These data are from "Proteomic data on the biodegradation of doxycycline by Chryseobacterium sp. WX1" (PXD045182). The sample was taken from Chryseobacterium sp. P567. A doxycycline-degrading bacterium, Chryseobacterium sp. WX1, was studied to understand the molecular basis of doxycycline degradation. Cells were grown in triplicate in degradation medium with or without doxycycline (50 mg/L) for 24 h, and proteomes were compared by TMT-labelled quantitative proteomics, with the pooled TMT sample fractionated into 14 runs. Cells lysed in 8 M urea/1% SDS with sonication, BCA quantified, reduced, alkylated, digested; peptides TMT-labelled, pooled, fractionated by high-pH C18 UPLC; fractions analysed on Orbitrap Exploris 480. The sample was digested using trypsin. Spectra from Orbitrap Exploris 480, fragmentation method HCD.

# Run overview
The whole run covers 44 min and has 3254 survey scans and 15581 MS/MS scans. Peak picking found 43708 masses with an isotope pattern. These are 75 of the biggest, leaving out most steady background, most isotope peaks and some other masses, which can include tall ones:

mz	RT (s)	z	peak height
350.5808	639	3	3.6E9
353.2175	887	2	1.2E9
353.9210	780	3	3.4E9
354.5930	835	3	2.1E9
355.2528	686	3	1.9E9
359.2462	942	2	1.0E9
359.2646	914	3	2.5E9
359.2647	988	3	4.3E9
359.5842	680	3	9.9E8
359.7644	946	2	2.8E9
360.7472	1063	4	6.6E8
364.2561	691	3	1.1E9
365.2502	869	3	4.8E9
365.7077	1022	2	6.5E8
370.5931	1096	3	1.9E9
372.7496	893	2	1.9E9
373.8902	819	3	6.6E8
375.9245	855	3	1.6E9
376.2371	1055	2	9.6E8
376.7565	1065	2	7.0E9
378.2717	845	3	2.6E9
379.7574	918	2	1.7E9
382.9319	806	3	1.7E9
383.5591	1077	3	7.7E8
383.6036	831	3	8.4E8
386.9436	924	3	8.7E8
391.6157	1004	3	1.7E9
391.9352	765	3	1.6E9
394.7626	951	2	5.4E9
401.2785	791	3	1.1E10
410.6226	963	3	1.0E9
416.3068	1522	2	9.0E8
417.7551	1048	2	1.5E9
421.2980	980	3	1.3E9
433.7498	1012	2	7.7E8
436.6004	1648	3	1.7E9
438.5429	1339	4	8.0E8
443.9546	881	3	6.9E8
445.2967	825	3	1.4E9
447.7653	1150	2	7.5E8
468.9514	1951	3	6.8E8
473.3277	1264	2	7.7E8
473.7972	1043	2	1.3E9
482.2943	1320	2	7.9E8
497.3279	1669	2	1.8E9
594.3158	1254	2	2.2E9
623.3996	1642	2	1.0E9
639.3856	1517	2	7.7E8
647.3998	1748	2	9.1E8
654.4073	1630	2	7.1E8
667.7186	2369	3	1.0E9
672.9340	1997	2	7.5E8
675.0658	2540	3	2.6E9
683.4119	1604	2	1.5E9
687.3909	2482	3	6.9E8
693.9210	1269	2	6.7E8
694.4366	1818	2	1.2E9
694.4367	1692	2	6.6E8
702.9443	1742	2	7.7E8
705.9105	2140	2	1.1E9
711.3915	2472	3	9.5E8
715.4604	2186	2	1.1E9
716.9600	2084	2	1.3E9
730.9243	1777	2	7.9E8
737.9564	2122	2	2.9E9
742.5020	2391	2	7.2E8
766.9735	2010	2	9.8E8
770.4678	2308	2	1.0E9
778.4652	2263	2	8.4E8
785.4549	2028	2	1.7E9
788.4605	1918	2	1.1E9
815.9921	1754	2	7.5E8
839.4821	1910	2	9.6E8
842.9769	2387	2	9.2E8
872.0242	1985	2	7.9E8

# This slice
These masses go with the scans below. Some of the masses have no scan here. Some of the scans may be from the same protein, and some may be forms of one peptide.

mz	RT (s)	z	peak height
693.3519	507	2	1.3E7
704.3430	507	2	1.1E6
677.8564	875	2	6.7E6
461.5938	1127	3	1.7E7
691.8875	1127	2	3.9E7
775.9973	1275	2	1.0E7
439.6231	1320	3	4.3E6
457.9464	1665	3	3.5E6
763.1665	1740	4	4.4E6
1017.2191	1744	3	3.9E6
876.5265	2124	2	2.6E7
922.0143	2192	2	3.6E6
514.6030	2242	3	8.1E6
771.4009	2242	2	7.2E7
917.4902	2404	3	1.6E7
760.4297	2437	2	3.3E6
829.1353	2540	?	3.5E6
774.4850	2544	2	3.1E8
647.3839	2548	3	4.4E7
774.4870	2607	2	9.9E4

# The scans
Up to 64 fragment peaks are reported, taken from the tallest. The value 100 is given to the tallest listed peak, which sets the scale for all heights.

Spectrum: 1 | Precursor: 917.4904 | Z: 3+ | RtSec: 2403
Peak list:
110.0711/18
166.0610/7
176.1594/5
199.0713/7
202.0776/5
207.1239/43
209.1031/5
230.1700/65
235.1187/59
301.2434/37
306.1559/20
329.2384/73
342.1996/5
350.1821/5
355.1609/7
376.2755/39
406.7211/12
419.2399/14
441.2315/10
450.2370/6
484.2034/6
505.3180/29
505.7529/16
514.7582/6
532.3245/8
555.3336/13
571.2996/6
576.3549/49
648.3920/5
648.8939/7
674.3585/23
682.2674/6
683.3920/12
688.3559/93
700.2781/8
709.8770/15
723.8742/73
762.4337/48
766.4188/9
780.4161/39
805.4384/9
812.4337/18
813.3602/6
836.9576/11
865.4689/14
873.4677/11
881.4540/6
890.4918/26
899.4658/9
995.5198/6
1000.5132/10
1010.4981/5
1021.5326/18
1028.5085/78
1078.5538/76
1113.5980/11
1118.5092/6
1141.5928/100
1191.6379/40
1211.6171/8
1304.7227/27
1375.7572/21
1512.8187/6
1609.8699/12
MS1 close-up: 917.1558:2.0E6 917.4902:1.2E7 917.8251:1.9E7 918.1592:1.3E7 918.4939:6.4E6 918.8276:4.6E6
Explained peaks: {"110.0711": "imm H", "207.1239": "internal PH-CO", "209.1031": "internal HA", "230.1700": "cleaved tag", "235.1187": "internal PH", "301.2434": "a_1+", "306.1559": "internal PHA", "329.2384": "b_1+", "355.1609": "internal PEQ", "376.2755": "y_1+", "419.2399": "internal LPHA", "484.2034": "internal PEQE", "505.3180": "y_2+", "532.3245": "internal PHALL", "555.3336": "b_3+", "576.3549": "y_3+", "683.3920": "b_4+", "688.3559": "b_10++", "700.2781": "internal PEQESE", "723.8742": "b_11++", "762.4337": "y_4+", "780.4161": "b_12++", "805.4384": "y_12++", "812.4337": "b_5+", "836.9576": "b_13++", "865.4689": "b_14++", "873.4677": "y_5-NH3+", "881.4540": "b_6-H2O+", "890.4918": "y_5+", "899.4658": "b_6+", "1000.5132": "a_7+", "1010.4981": "b_7-H2O+", "1021.5326": "y_6+", "1028.5085": "b_7+", "1078.5538": "y_7+", "1113.5980": "a_8+", "1141.5928": "b_8+", "1191.6379": "y_8+", "1211.6171": "y_19++", "1304.7227": "y_9+", "1375.7572": "y_10+", "1512.8187": "y_11+", "1609.8699": "y_12+"}
Potential peptides:
1. [+229.1629]-VPEQESELPHALLGMQWAEK[+229.1629]	99%
Source protein: Ribonuclease Y (rny, A0AAD0YZQ4, Chryseobacterium indologenes)

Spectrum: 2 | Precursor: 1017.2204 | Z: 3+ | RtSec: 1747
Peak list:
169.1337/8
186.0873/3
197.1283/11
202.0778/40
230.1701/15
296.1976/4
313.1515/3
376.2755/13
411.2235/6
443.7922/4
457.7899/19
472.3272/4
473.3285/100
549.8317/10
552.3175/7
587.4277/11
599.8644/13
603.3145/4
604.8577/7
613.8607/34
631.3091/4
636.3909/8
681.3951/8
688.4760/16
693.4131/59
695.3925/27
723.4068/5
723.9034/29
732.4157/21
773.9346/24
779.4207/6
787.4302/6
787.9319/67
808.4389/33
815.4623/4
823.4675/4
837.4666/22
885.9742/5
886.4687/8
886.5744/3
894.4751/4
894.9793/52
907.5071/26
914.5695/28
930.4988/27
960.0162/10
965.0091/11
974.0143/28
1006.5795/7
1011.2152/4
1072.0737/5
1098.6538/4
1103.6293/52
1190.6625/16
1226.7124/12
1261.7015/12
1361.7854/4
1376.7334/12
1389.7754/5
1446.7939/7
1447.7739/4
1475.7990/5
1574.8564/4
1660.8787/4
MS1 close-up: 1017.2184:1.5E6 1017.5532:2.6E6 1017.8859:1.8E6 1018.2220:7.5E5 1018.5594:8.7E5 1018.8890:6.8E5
Explained peaks: {"169.1337": "internal PV-CO", "186.0873": "internal GQ", "197.1283": "internal PV", "230.1701": "cleaved tag", "296.1976": "internal PVV", "313.1515": "internal PSQ", "376.2755": "y_1+", "411.2235": "internal PVVN[+0.9840]", "457.7899": "b_4++", "473.3285": "y_2+", "549.8317": "b_6++", "552.3175": "y_8++", "587.4277": "b_1+", "604.8577": "b_7-H2O++", "613.8607": "b_7++", "631.3091": "internal PVVN[+0.9840]GY", "636.3909": "y_3+", "688.4760": "b_2+", "693.4131": "y_4+", "695.3925": "b_8++", "723.9034": "b_9++", "779.4207": "b_10-NH3++", "787.9319": "b_10++", "808.4389": "y_5+", "837.4666": "b_11++", "885.9742": "b_12-H2O++", "886.4687": "b_12-NH3++", "886.5744": "a_4+", "894.9793": "b_12++", "907.5071": "y_6+", "914.5695": "b_4+", "930.4988": "b_13++", "965.0091": "b_14-H2O++", "974.0143": "b_14++", "1006.5795": "y_7+", "1011.2152": "p-H2O+++", "1072.0737": "b_16++", "1098.6538": "b_6+", "1103.6293": "y_8+", "1190.6625": "y_9+", "1226.7124": "b_7+", "1261.7015": "y_10+", "1361.7854": "a_8+", "1376.7334": "y_11+", "1389.7754": "b_8+", "1446.7939": "b_9+", "1475.7990": "y_12+", "1574.8564": "b_10+", "1660.8787": "y_14+"}
Potential peptides:
1. [+229.1629]-K[+229.1629]TPEPSQYGQVDASPVVN[+0.9840]GYPK[+229.1629]	99%
Source protein: VWA domain-containing protein (EU348_11680, A0A411DND8, Chryseobacterium indologenes)

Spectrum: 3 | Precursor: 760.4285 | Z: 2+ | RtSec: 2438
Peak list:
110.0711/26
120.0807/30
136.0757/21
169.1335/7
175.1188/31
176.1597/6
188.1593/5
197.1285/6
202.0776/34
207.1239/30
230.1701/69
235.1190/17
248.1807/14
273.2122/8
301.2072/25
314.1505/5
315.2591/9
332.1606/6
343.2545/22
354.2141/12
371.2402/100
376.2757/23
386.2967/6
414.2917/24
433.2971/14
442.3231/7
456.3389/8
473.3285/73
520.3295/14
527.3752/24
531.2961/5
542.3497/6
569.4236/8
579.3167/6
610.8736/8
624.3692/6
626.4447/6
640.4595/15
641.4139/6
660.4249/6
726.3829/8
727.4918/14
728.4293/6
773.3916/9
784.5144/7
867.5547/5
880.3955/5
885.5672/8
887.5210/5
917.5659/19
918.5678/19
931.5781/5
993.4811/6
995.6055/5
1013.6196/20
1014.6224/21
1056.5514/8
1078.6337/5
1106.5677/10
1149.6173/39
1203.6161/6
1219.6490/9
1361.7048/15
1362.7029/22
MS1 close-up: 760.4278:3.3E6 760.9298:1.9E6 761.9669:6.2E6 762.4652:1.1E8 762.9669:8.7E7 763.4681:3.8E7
Explained peaks: {"120.0807": "imm F", "175.1188": "y_1+", "230.1701": "cleaved tag", "273.2122": "a_1+", "301.2072": "b_1+", "354.2141": "y_3-NH3+", "371.2402": "y_3+", "386.2967": "a_2+", "414.2917": "b_2+", "527.3752": "b_3+", "640.4595": "b_4+", "727.4918": "b_5+", "880.3955": "y_7+", "887.5210": "b_6+", "993.4811": "y_8+", "1106.5677": "y_9+", "1149.6173": "b_8+", "1219.6490": "y_10+"}
Potential peptides:
1. [+229.1629]-AILLSC[+57.0215]FDPVR	99%
Source protein: Ribonuclease Y (rny, A0AAD0YZQ4, Chryseobacterium indologenes)

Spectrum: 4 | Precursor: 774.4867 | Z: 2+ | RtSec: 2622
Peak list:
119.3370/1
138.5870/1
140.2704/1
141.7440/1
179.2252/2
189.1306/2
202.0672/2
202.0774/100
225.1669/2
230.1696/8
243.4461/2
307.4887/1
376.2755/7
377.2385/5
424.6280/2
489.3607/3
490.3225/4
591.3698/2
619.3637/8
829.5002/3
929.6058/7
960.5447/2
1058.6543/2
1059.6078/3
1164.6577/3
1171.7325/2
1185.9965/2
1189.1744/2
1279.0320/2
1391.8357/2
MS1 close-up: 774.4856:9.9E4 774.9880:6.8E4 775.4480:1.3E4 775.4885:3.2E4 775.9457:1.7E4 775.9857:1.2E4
Explained peaks: {"230.1696": "cleaved tag", "376.2755": "y_1+", "377.2385": "b_1+", "489.3607": "y_2+", "490.3225": "b_2+", "591.3698": "a_3+", "619.3637": "b_3+", "829.5002": "b_5+", "929.6058": "y_6+", "960.5447": "b_6+", "1058.6543": "y_7+", "1059.6078": "b_7+", "1171.7325": "y_8+"}
Potential peptides:
1. [+229.1629]-FLEPLMVLK[+229.1629]	99%
Source protein: VWA domain-containing protein (EU348_11680, A0A411DND8, Chryseobacterium indologenes)

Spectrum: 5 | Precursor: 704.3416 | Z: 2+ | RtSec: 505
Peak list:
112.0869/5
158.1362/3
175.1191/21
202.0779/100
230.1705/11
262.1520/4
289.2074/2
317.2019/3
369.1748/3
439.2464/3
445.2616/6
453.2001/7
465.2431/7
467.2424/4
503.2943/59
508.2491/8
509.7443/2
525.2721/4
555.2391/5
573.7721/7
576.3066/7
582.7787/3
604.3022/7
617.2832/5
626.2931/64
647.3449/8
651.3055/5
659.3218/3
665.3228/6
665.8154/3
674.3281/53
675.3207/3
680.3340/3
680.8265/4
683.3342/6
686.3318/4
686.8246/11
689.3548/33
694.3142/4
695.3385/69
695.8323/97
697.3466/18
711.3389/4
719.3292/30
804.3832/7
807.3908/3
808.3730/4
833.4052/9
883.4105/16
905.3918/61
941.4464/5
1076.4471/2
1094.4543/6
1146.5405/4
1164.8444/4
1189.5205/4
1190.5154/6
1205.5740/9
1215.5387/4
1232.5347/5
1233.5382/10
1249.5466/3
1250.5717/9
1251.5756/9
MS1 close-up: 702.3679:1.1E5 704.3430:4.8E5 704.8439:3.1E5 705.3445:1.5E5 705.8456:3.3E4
Explained peaks: no ion series assigned
Potential peptides: unknown

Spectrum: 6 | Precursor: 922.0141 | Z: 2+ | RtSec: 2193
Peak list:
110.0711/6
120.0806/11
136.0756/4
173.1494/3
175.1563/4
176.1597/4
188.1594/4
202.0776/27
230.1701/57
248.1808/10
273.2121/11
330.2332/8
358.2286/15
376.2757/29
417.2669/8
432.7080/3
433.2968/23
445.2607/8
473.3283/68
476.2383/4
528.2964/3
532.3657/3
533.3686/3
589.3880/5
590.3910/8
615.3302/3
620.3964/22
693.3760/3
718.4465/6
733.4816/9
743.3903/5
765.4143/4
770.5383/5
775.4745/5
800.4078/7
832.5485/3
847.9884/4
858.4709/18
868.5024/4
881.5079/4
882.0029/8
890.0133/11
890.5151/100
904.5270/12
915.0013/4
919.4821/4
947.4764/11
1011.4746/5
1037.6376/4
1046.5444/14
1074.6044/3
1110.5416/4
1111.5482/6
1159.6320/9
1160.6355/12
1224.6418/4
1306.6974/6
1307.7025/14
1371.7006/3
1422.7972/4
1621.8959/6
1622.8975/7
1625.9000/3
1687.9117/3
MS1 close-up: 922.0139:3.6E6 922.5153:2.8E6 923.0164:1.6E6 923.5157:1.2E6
Explained peaks: {"120.0806": "imm F", "230.1701": "cleaved tag", "330.2332": "a_1+", "358.2286": "b_1+", "376.2757": "y_1+", "417.2669": "a_2+", "445.2607": "b_2+", "473.3283": "y_2+", "528.2964": "b_3-CH4SO+", "615.3302": "b_4-CH4SO+", "620.3964": "y_3+", "733.4816": "y_4+", "743.3903": "b_5-CH4SO+", "800.4078": "b_6-CH4SO+", "832.5485": "y_5+", "890.0133": "p-CH4SO++", "947.4764": "b_7-CH4SO+", "1011.4746": "b_7+", "1046.5444": "b_8-CH4SO+", "1110.5416": "b_8+", "1159.6320": "b_9-CH4SO+", "1160.6355": "b_9-CH4SO+ 13C", "1306.6974": "b_10-CH4SO+"}
Potential peptides:
1. [+229.1629]-QSM[+15.9949]SQGFVIFPK[+229.1629]	99%
Source protein: VWA domain-containing protein (EU348_11680, A0A411DND8, Chryseobacterium indologenes)

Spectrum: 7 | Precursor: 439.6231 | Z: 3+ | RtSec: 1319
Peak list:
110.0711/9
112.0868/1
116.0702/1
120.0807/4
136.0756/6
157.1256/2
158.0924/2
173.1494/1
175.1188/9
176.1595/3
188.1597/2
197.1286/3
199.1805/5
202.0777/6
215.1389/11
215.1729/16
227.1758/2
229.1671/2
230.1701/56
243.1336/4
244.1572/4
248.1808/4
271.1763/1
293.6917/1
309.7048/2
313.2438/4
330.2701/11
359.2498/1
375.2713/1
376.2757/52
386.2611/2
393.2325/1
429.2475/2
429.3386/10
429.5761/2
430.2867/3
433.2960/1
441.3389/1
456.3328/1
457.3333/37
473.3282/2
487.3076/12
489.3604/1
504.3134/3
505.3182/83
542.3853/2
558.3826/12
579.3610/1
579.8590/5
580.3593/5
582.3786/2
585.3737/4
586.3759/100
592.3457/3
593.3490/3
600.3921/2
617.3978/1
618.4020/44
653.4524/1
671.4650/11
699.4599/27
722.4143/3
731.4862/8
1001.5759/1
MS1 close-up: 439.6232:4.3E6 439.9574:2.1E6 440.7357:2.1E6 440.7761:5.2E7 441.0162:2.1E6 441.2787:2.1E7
Explained peaks: {"199.1805": "internal IL-CO", "215.1389": "internal EI-CO", "227.1758": "internal IL", "229.1671": "b_2++", "230.1701": "cleaved tag", "243.1336": "internal EI", "244.1572": "y_2-H2O++", "293.6917": "b_3++", "309.7048": "y_3++", "330.2701": "a_1+", "359.2498": "y_1-NH3+", "376.2757": "y_1+", "429.3386": "a_2+", "457.3333": "b_2+", "487.3076": "y_2-H2O+", "505.3182": "y_2+", "558.3826": "a_3+", "586.3759": "b_3+", "600.3921": "y_3-H2O+", "618.4020": "y_3+", "671.4650": "a_4+", "699.4599": "b_4+", "731.4862": "y_4+"}
Potential peptides:
1. K[+229.1629]VEILEK[+229.1629]	65%
2. other	35%
Source protein: Ribonuclease Y (rny, A0AAD0YZQ4, Chryseobacterium indologenes), if the peptide is right

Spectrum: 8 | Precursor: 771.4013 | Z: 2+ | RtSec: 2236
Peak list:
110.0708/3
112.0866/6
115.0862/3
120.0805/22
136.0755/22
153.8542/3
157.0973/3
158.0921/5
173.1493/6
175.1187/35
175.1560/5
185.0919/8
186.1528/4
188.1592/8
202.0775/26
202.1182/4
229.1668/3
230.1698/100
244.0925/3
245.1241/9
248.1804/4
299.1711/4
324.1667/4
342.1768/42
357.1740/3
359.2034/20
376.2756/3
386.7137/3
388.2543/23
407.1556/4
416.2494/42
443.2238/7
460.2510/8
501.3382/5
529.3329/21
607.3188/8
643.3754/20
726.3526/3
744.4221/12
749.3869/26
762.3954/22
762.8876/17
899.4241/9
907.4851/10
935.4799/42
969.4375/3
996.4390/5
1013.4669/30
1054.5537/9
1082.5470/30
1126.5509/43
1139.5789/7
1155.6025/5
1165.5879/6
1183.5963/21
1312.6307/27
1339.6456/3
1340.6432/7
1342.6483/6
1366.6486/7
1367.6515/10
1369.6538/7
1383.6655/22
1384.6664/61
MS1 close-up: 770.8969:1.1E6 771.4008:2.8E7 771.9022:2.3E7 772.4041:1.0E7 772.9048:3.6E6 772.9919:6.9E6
Explained peaks: {"112.0866": "imm R-NH3", "120.0805": "imm F", "136.0755": "imm Y", "157.0973": "internal PS-CO", "158.0921": "y_1-NH3+", "175.1187": "y_1+", "185.0919": "internal PS", "230.1698": "cleaved tag", "244.0925": "internal NE", "245.1241": "y_2-NH3+", "342.1768": "y_3-NH3+", "357.1740": "internal LNE", "359.2034": "y_3+", "388.2543": "a_1+", "407.1556": "internal NEY", "416.2494": "b_1+", "443.2238": "y_4-NH3+", "460.2510": "y_4+", "501.3382": "a_2+", "529.3329": "b_2+", "607.3188": "y_5+", "643.3754": "b_3+", "762.3954": "p-H2O++", "762.8876": "p-NH3++", "899.4241": "y_7+", "907.4851": "a_5+", "935.4799": "b_5+", "996.4390": "y_8-NH3+", "1013.4669": "y_8+", "1054.5537": "a_6+", "1082.5470": "b_6+", "1126.5509": "y_9+", "1155.6025": "a_7+", "1165.5879": "b_7-H2O+", "1183.5963": "b_7+"}
Potential peptides:
1. [+229.1629]-WLNEYFTPSR	99%
Source protein: VWA domain-containing protein (EU348_11680, A0A411DND8, Chryseobacterium indologenes)

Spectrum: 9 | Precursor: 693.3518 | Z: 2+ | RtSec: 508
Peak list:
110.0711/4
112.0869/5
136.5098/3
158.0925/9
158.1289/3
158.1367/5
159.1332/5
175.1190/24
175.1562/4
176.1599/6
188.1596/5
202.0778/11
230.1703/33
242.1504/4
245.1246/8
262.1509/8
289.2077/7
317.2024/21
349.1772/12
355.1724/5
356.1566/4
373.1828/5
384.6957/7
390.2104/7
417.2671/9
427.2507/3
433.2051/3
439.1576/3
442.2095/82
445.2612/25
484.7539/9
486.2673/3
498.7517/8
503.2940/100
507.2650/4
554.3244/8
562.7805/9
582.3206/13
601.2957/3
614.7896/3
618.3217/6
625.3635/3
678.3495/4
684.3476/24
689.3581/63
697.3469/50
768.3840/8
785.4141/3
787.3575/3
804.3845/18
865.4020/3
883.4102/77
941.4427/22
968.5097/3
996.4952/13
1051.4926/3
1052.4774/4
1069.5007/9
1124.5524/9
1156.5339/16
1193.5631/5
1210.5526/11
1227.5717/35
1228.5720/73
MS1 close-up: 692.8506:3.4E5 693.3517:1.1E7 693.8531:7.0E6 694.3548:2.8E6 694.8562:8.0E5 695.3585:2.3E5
Explained peaks: {"110.0711": "imm H", "112.0869": "imm R-NH3", "158.0925": "y_1-NH3+", "175.1190": "y_1+", "230.1703": "cleaved tag", "242.1504": "internal IQ", "245.1246": "y_2-NH3+", "262.1509": "y_2+", "289.2077": "a_1+", "317.2024": "b_1+", "373.1828": "y_3-NH3+", "384.6957": "b_5++", "390.2104": "y_3+", "417.2671": "a_2+", "427.2507": "b_2-H2O+", "433.2051": "b_6-H2O++", "439.1576": "internal HDAD", "442.2095": "b_6++", "445.2612": "b_2+", "486.2673": "y_4-NH3+", "498.7517": "b_7++", "503.2940": "y_4+", "554.3244": "a_3+", "562.7805": "b_8++", "582.3206": "b_3+", "601.2957": "y_5-NH3+", "618.3217": "y_5+", "684.3476": "p-H2O++", "689.3581": "y_6+", "697.3469": "b_4+", "768.3840": "b_5+", "787.3575": "y_7-NH3+", "804.3845": "y_7+", "865.4020": "b_6-H2O+", "883.4102": "b_6+", "941.4427": "y_8+", "996.4952": "b_7+", "1051.4926": "y_9-H2O+", "1052.4774": "y_9-NH3+", "1069.5007": "y_9+", "1124.5524": "b_8+"}
Potential peptides:
1. [+229.1629]-SQHDADIQSR	99%
Source protein: Ribonuclease Y (rny, A0AAD0YZQ4, Chryseobacterium indologenes)

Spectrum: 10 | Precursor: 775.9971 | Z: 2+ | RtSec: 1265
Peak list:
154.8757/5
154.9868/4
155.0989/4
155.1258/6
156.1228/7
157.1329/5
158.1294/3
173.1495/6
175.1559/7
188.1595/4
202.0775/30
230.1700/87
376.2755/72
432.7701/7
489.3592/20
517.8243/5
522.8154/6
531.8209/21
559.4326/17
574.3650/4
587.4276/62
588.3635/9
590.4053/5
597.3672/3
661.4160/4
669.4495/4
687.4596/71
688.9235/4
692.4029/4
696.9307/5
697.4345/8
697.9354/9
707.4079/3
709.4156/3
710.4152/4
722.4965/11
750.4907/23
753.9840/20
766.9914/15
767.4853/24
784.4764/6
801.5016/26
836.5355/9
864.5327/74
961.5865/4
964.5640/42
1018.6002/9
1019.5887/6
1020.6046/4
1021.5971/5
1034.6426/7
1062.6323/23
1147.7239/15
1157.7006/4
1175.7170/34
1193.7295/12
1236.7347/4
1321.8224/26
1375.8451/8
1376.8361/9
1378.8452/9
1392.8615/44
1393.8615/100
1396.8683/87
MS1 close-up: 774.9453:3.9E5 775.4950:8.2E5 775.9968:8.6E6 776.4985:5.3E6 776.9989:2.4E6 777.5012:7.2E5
Explained peaks: {"230.1700": "cleaved tag", "376.2755": "y_1+", "489.3592": "y_2+", "522.8154": "b_5-H2O++", "531.8209": "b_5++", "559.4326": "a_1+", "587.4276": "b_1+", "588.3635": "b_6++", "590.4053": "y_3+", "669.4495": "y_4-H2O+", "687.4596": "y_4+", "722.4965": "a_2+", "750.4907": "b_2+", "766.9914": "p-H2O++", "767.4853": "p-NH3++", "784.4764": "y_5-NH3+", "801.5016": "y_5+", "836.5355": "a_3+", "864.5327": "b_3+", "961.5865": "b_4+", "964.5640": "y_6+", "1034.6426": "a_5+", "1062.6323": "b_5+", "1147.7239": "a_6+", "1157.7006": "b_6-H2O+", "1175.7170": "b_6+"}
Potential peptides:
1. [+229.1629]-K[+229.1629]YNPTIK[+229.1629]	60%
2. [+229.1629]-K[+229.1629]YNPTLK[+229.1629]	35%
Source protein: VWA domain-containing protein (EU348_11680, A0A411DND8, Chryseobacterium indologenes)

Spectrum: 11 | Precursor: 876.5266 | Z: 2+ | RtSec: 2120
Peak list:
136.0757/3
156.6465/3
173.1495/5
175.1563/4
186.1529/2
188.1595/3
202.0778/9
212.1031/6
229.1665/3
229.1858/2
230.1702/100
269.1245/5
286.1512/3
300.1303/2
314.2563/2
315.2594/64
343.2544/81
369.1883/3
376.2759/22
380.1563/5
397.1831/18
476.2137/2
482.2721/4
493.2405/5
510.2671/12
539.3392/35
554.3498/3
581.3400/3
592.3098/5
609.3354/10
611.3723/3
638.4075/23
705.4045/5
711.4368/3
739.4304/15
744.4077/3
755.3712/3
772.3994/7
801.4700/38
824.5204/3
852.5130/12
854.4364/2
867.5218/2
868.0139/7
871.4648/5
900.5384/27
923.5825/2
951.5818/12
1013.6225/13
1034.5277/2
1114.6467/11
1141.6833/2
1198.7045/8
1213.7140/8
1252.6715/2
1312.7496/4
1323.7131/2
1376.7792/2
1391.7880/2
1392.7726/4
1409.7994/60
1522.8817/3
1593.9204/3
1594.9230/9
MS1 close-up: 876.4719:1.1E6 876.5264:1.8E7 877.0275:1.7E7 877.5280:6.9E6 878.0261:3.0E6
Explained peaks: {"136.0757": "imm Y", "212.1031": "internal PN", "230.1702": "cleaved tag", "269.1245": "internal PNG", "300.1303": "internal NGQ", "315.2594": "a_1+", "343.2544": "b_1+", "376.2759": "y_1+", "397.1831": "internal PNGQ", "510.2671": "internal PNGQI", "539.3392": "y_2+", "554.3498": "b_3+", "609.3354": "internal PNGQIV", "611.3723": "b_4+", "638.4075": "y_3+", "705.4045": "y_10++", "711.4368": "a_5+", "739.4304": "b_5+", "801.4700": "y_4+", "824.5204": "a_6+", "852.5130": "b_6+", "867.5218": "p-H2O++", "868.0139": "p-NH3++", "900.5384": "y_5+", "923.5825": "a_7+", "951.5818": "b_7+", "1013.6225": "y_6+", "1114.6467": "b_8+", "1141.6833": "y_7+", "1198.7045": "y_8+", "1213.7140": "b_9+", "1312.7496": "y_9+", "1376.7792": "b_10+", "1392.7726": "y_10-NH3+", "1409.7994": "y_10+"}
Potential peptides:
1. [+229.1629]-IPNGQIVYVYK[+229.1629]	99%
Source protein: VWA domain-containing protein (EU348_11680, A0A411DND8, Chryseobacterium indologenes)

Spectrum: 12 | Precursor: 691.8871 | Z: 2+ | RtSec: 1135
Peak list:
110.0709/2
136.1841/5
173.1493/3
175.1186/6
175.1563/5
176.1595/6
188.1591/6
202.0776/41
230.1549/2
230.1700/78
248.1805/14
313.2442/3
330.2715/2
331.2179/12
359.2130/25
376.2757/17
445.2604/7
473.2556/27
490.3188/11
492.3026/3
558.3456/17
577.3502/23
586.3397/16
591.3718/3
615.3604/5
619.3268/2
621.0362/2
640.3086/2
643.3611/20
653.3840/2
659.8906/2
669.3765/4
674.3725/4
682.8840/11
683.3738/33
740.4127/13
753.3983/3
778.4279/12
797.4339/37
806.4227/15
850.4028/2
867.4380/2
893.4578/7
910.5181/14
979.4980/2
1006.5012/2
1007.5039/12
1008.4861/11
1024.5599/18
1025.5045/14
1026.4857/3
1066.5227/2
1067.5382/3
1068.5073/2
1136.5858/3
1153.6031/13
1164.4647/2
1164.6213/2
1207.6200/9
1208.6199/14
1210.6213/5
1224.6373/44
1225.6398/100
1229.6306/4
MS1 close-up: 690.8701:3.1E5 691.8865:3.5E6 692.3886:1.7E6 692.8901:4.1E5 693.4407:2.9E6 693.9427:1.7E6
Explained peaks: {"230.1700": "cleaved tag", "331.2179": "a_1+", "359.2130": "b_1+", "376.2757": "y_1+", "445.2604": "a_2+", "473.2556": "b_2+", "490.3188": "y_2+", "558.3456": "a_3+", "577.3502": "y_3+", "586.3397": "b_3+", "643.3611": "b_4+", "682.8840": "p-H2O++", "683.3738": "p-NH3++", "740.4127": "y_4+", "778.4279": "a_5+", "797.4339": "y_5+", "806.4227": "b_5+", "893.4578": "b_6+", "910.5181": "y_6+", "979.4980": "a_7+", "1007.5039": "b_7+", "1024.5599": "y_7+"}
Potential peptides:
1. [+229.1629]-ENLGYSNK[+229.1629]	99%
Source protein: non-specific protein-tyrosine kinase (EG352_10420, A0AAD1DWC8, Chryseobacterium indologenes)

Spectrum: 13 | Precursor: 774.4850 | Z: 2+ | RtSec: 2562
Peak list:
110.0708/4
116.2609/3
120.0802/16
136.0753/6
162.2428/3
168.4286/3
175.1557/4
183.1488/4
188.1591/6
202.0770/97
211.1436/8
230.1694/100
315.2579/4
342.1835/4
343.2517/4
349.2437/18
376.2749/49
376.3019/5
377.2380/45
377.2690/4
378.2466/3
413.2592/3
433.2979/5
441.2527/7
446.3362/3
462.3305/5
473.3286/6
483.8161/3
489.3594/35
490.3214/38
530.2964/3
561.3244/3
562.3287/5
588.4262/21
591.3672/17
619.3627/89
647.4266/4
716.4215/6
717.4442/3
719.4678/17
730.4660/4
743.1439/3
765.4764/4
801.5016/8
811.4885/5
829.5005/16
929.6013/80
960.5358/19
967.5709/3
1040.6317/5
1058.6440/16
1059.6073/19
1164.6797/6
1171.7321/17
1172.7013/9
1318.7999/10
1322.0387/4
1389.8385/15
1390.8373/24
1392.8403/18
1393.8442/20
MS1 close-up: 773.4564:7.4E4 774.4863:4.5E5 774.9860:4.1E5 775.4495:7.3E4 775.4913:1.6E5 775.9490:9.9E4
The same precursor as scan 4. The peaks in common include that scan's b_5+, b_6+, b_7+, y_1+, y_2+, y_6+, y_7+ and y_8+.
Explained peaks: {"120.0802": "imm F", "183.1488": "internal PL-CO", "211.1436": "internal PL", "230.1694": "cleaved tag", "342.1835": "internal PLM", "349.2437": "a_1+", "376.2749": "y_1+", "377.2380": "b_1+", "441.2527": "internal PLMV", "462.3305": "a_2+", "489.3594": "y_2+", "490.3214": "b_2+", "588.4262": "y_3+", "591.3672": "a_3+", "619.3627": "b_3+", "716.4215": "b_4+", "719.4678": "y_4+", "765.4764": "p-H2O++", "801.5016": "a_5+", "811.4885": "b_5-H2O+", "829.5005": "b_5+", "929.6013": "y_6+", "960.5358": "b_6+", "1040.6317": "y_7-H2O+", "1058.6440": "y_7+", "1059.6073": "b_7+", "1171.7321": "y_8+", "1172.7013": "b_8+"}
Potential peptides:
1. [+229.1629]-FLEPLMVLK[+229.1629]	99%
Source protein: VWA domain-containing protein (EU348_11680, A0A411DND8, Chryseobacterium indologenes)

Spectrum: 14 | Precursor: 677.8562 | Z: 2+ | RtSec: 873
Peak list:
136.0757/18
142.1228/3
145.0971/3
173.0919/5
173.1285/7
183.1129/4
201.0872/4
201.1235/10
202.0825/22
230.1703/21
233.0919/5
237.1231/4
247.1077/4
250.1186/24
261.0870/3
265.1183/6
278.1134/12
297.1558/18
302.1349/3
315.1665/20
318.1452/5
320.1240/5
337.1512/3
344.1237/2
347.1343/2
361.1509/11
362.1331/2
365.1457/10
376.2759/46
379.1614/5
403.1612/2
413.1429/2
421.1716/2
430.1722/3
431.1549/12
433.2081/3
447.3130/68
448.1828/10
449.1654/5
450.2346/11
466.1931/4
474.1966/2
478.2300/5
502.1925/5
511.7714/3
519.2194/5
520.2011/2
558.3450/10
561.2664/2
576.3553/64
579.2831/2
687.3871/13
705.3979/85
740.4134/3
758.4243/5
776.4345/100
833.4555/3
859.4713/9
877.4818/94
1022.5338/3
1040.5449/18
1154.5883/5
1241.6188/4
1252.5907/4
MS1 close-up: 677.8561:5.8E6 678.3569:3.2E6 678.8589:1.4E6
Explained peaks: {"136.0757": "imm Y", "145.0971": "internal TA-CO", "173.0919": "internal TA", "173.1285": "a_2+", "183.1129": "b_2-H2O+", "201.0872": "internal AE", "201.1235": "b_2+", "202.0825": "internal SN", "230.1703": "cleaved tag", "237.1231": "internal YT-CO", "247.1077": "internal YT-H2O", "250.1186": "internal NY-CO", "265.1183": "internal YT", "278.1134": "internal NY", "297.1558": "b_3-H2O+", "302.1349": "internal TAE", "315.1665": "b_3+", "347.1343": "internal SNY-H2O", "361.1509": "internal NYT-H2O", "365.1457": "internal SNY", "376.2759": "y_1+", "379.1614": "internal NYT", "447.3130": "y_2+", "450.2346": "a_4+", "466.1931": "internal SNYT", "478.2300": "b_4+", "511.7714": "y_7-H2O++", "558.3450": "y_3-H2O+", "561.2664": "b_5-H2O+", "576.3553": "y_3+", "579.2831": "b_5+", "687.3871": "y_4-H2O+", "705.3979": "y_4+", "758.4243": "y_5-H2O+", "776.4345": "y_5+", "859.4713": "y_6-H2O+", "877.4818": "y_6+", "1022.5338": "y_7-H2O+", "1040.5449": "y_7+", "1154.5883": "y_8+", "1241.6188": "y_9+"}
Potential peptides:
1. ISNYTAEEAK[+229.1629]	99%
Source protein: Ribonuclease Y (rny, A0AAD0YZQ4, Chryseobacterium indologenes)

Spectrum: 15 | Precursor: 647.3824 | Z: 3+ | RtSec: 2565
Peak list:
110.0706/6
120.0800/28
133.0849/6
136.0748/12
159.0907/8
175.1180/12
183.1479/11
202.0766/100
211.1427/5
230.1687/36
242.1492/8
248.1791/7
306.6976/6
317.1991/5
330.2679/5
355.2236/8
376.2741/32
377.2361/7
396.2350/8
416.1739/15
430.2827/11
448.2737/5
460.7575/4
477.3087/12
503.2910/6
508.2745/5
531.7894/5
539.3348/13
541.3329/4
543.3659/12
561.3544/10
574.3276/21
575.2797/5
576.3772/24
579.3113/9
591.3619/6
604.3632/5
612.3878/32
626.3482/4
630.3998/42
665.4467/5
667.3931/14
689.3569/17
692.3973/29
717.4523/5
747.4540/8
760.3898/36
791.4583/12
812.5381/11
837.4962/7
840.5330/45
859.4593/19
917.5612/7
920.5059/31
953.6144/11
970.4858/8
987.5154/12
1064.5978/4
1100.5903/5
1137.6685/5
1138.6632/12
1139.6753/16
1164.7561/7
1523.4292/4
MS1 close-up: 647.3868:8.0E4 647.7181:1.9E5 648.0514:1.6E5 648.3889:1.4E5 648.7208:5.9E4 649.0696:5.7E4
Explained peaks: {"175.1180": "y_1+", "230.1687": "cleaved tag", "317.1991": "b_1+", "430.2827": "b_2+", "503.2910": "y_5+", "543.3659": "b_3+", "574.3276": "y_6+", "612.3878": "b_4-H2O+", "630.3998": "b_4+", "689.3569": "y_7+", "760.3898": "y_8+", "812.5381": "a_6+", "840.5330": "b_6+", "859.4593": "y_9+", "953.6144": "b_7+", "970.4858": "y_10-NH3+", "987.5154": "y_10+", "1100.5903": "y_11+"}
Potential peptides:
1. [+229.1629]-SLLSPIIQVADAISGAR	99%
Source protein: Ribonuclease Y (rny, A0AAD0YZQ4, Chryseobacterium indologenes)

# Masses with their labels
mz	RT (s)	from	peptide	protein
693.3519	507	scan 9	[+229.1629]-SQHDADIQSR	rny
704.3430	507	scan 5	unlabelled	-
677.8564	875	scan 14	ISNYTAEEAK[+229.1629]	rny
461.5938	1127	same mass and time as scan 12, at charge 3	[+229.1629]-ENLGYSNK[+229.1629]	non-specific protein-tyrosine kinase (A0AAD1DWC8)
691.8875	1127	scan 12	[+229.1629]-ENLGYSNK[+229.1629]	non-specific protein-tyrosine kinase (A0AAD1DWC8)
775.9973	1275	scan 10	[+229.1629]-K[+229.1629]YNPTIK[+229.1629] (I or L uncertain)	VWA domain-containing protein (A0A411DND8)
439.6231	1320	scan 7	K[+229.1629]VEILEK[+229.1629] (uncertain)	rny, if the peptide is right
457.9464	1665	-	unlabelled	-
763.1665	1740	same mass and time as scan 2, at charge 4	[+229.1629]-K[+229.1629]TPEPSQYGQVDASPVVN[+0.9840]GYPK[+229.1629]	VWA domain-containing protein (A0A411DND8)
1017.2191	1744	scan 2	[+229.1629]-K[+229.1629]TPEPSQYGQVDASPVVN[+0.9840]GYPK[+229.1629]	VWA domain-containing protein (A0A411DND8)
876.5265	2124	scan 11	[+229.1629]-IPNGQIVYVYK[+229.1629]	VWA domain-containing protein (A0A411DND8)
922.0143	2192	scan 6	[+229.1629]-QSM[+15.9949]SQGFVIFPK[+229.1629]	VWA domain-containing protein (A0A411DND8)
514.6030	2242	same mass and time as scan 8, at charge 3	[+229.1629]-WLNEYFTPSR	VWA domain-containing protein (A0A411DND8)
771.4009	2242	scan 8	[+229.1629]-WLNEYFTPSR	VWA domain-containing protein (A0A411DND8)
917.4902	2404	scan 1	[+229.1629]-VPEQESELPHALLGMQWAEK[+229.1629]	rny
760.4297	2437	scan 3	[+229.1629]-AILLSC[+57.0215]FDPVR	rny
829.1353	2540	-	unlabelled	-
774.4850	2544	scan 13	[+229.1629]-FLEPLMVLK[+229.1629]	VWA domain-containing protein (A0A411DND8)
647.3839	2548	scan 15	[+229.1629]-SLLSPIIQVADAISGAR	rny
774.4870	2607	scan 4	[+229.1629]-FLEPLMVLK[+229.1629]	VWA domain-containing protein (A0A411DND8)

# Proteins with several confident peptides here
- Scans 1, 3, 9, 14 and 15: 5 peptides of Ribonuclease Y (rny, A0AAD0YZQ4, Chryseobacterium indologenes). These scans cover residues 73-82, 149-158, 254-264, 375-394 and 416-432 of its 522 residues. Scan 7 may belong here too.
- Scans 2, 4, 6, 8, 10, 11 and 13: 6 peptides of VWA domain-containing protein (EU348_11680, A0A411DND8, Chryseobacterium indologenes). These scans cover residues 29-50, 81-89, 181-191, 540-551, 692-698 and 781-790 of its 801 residues.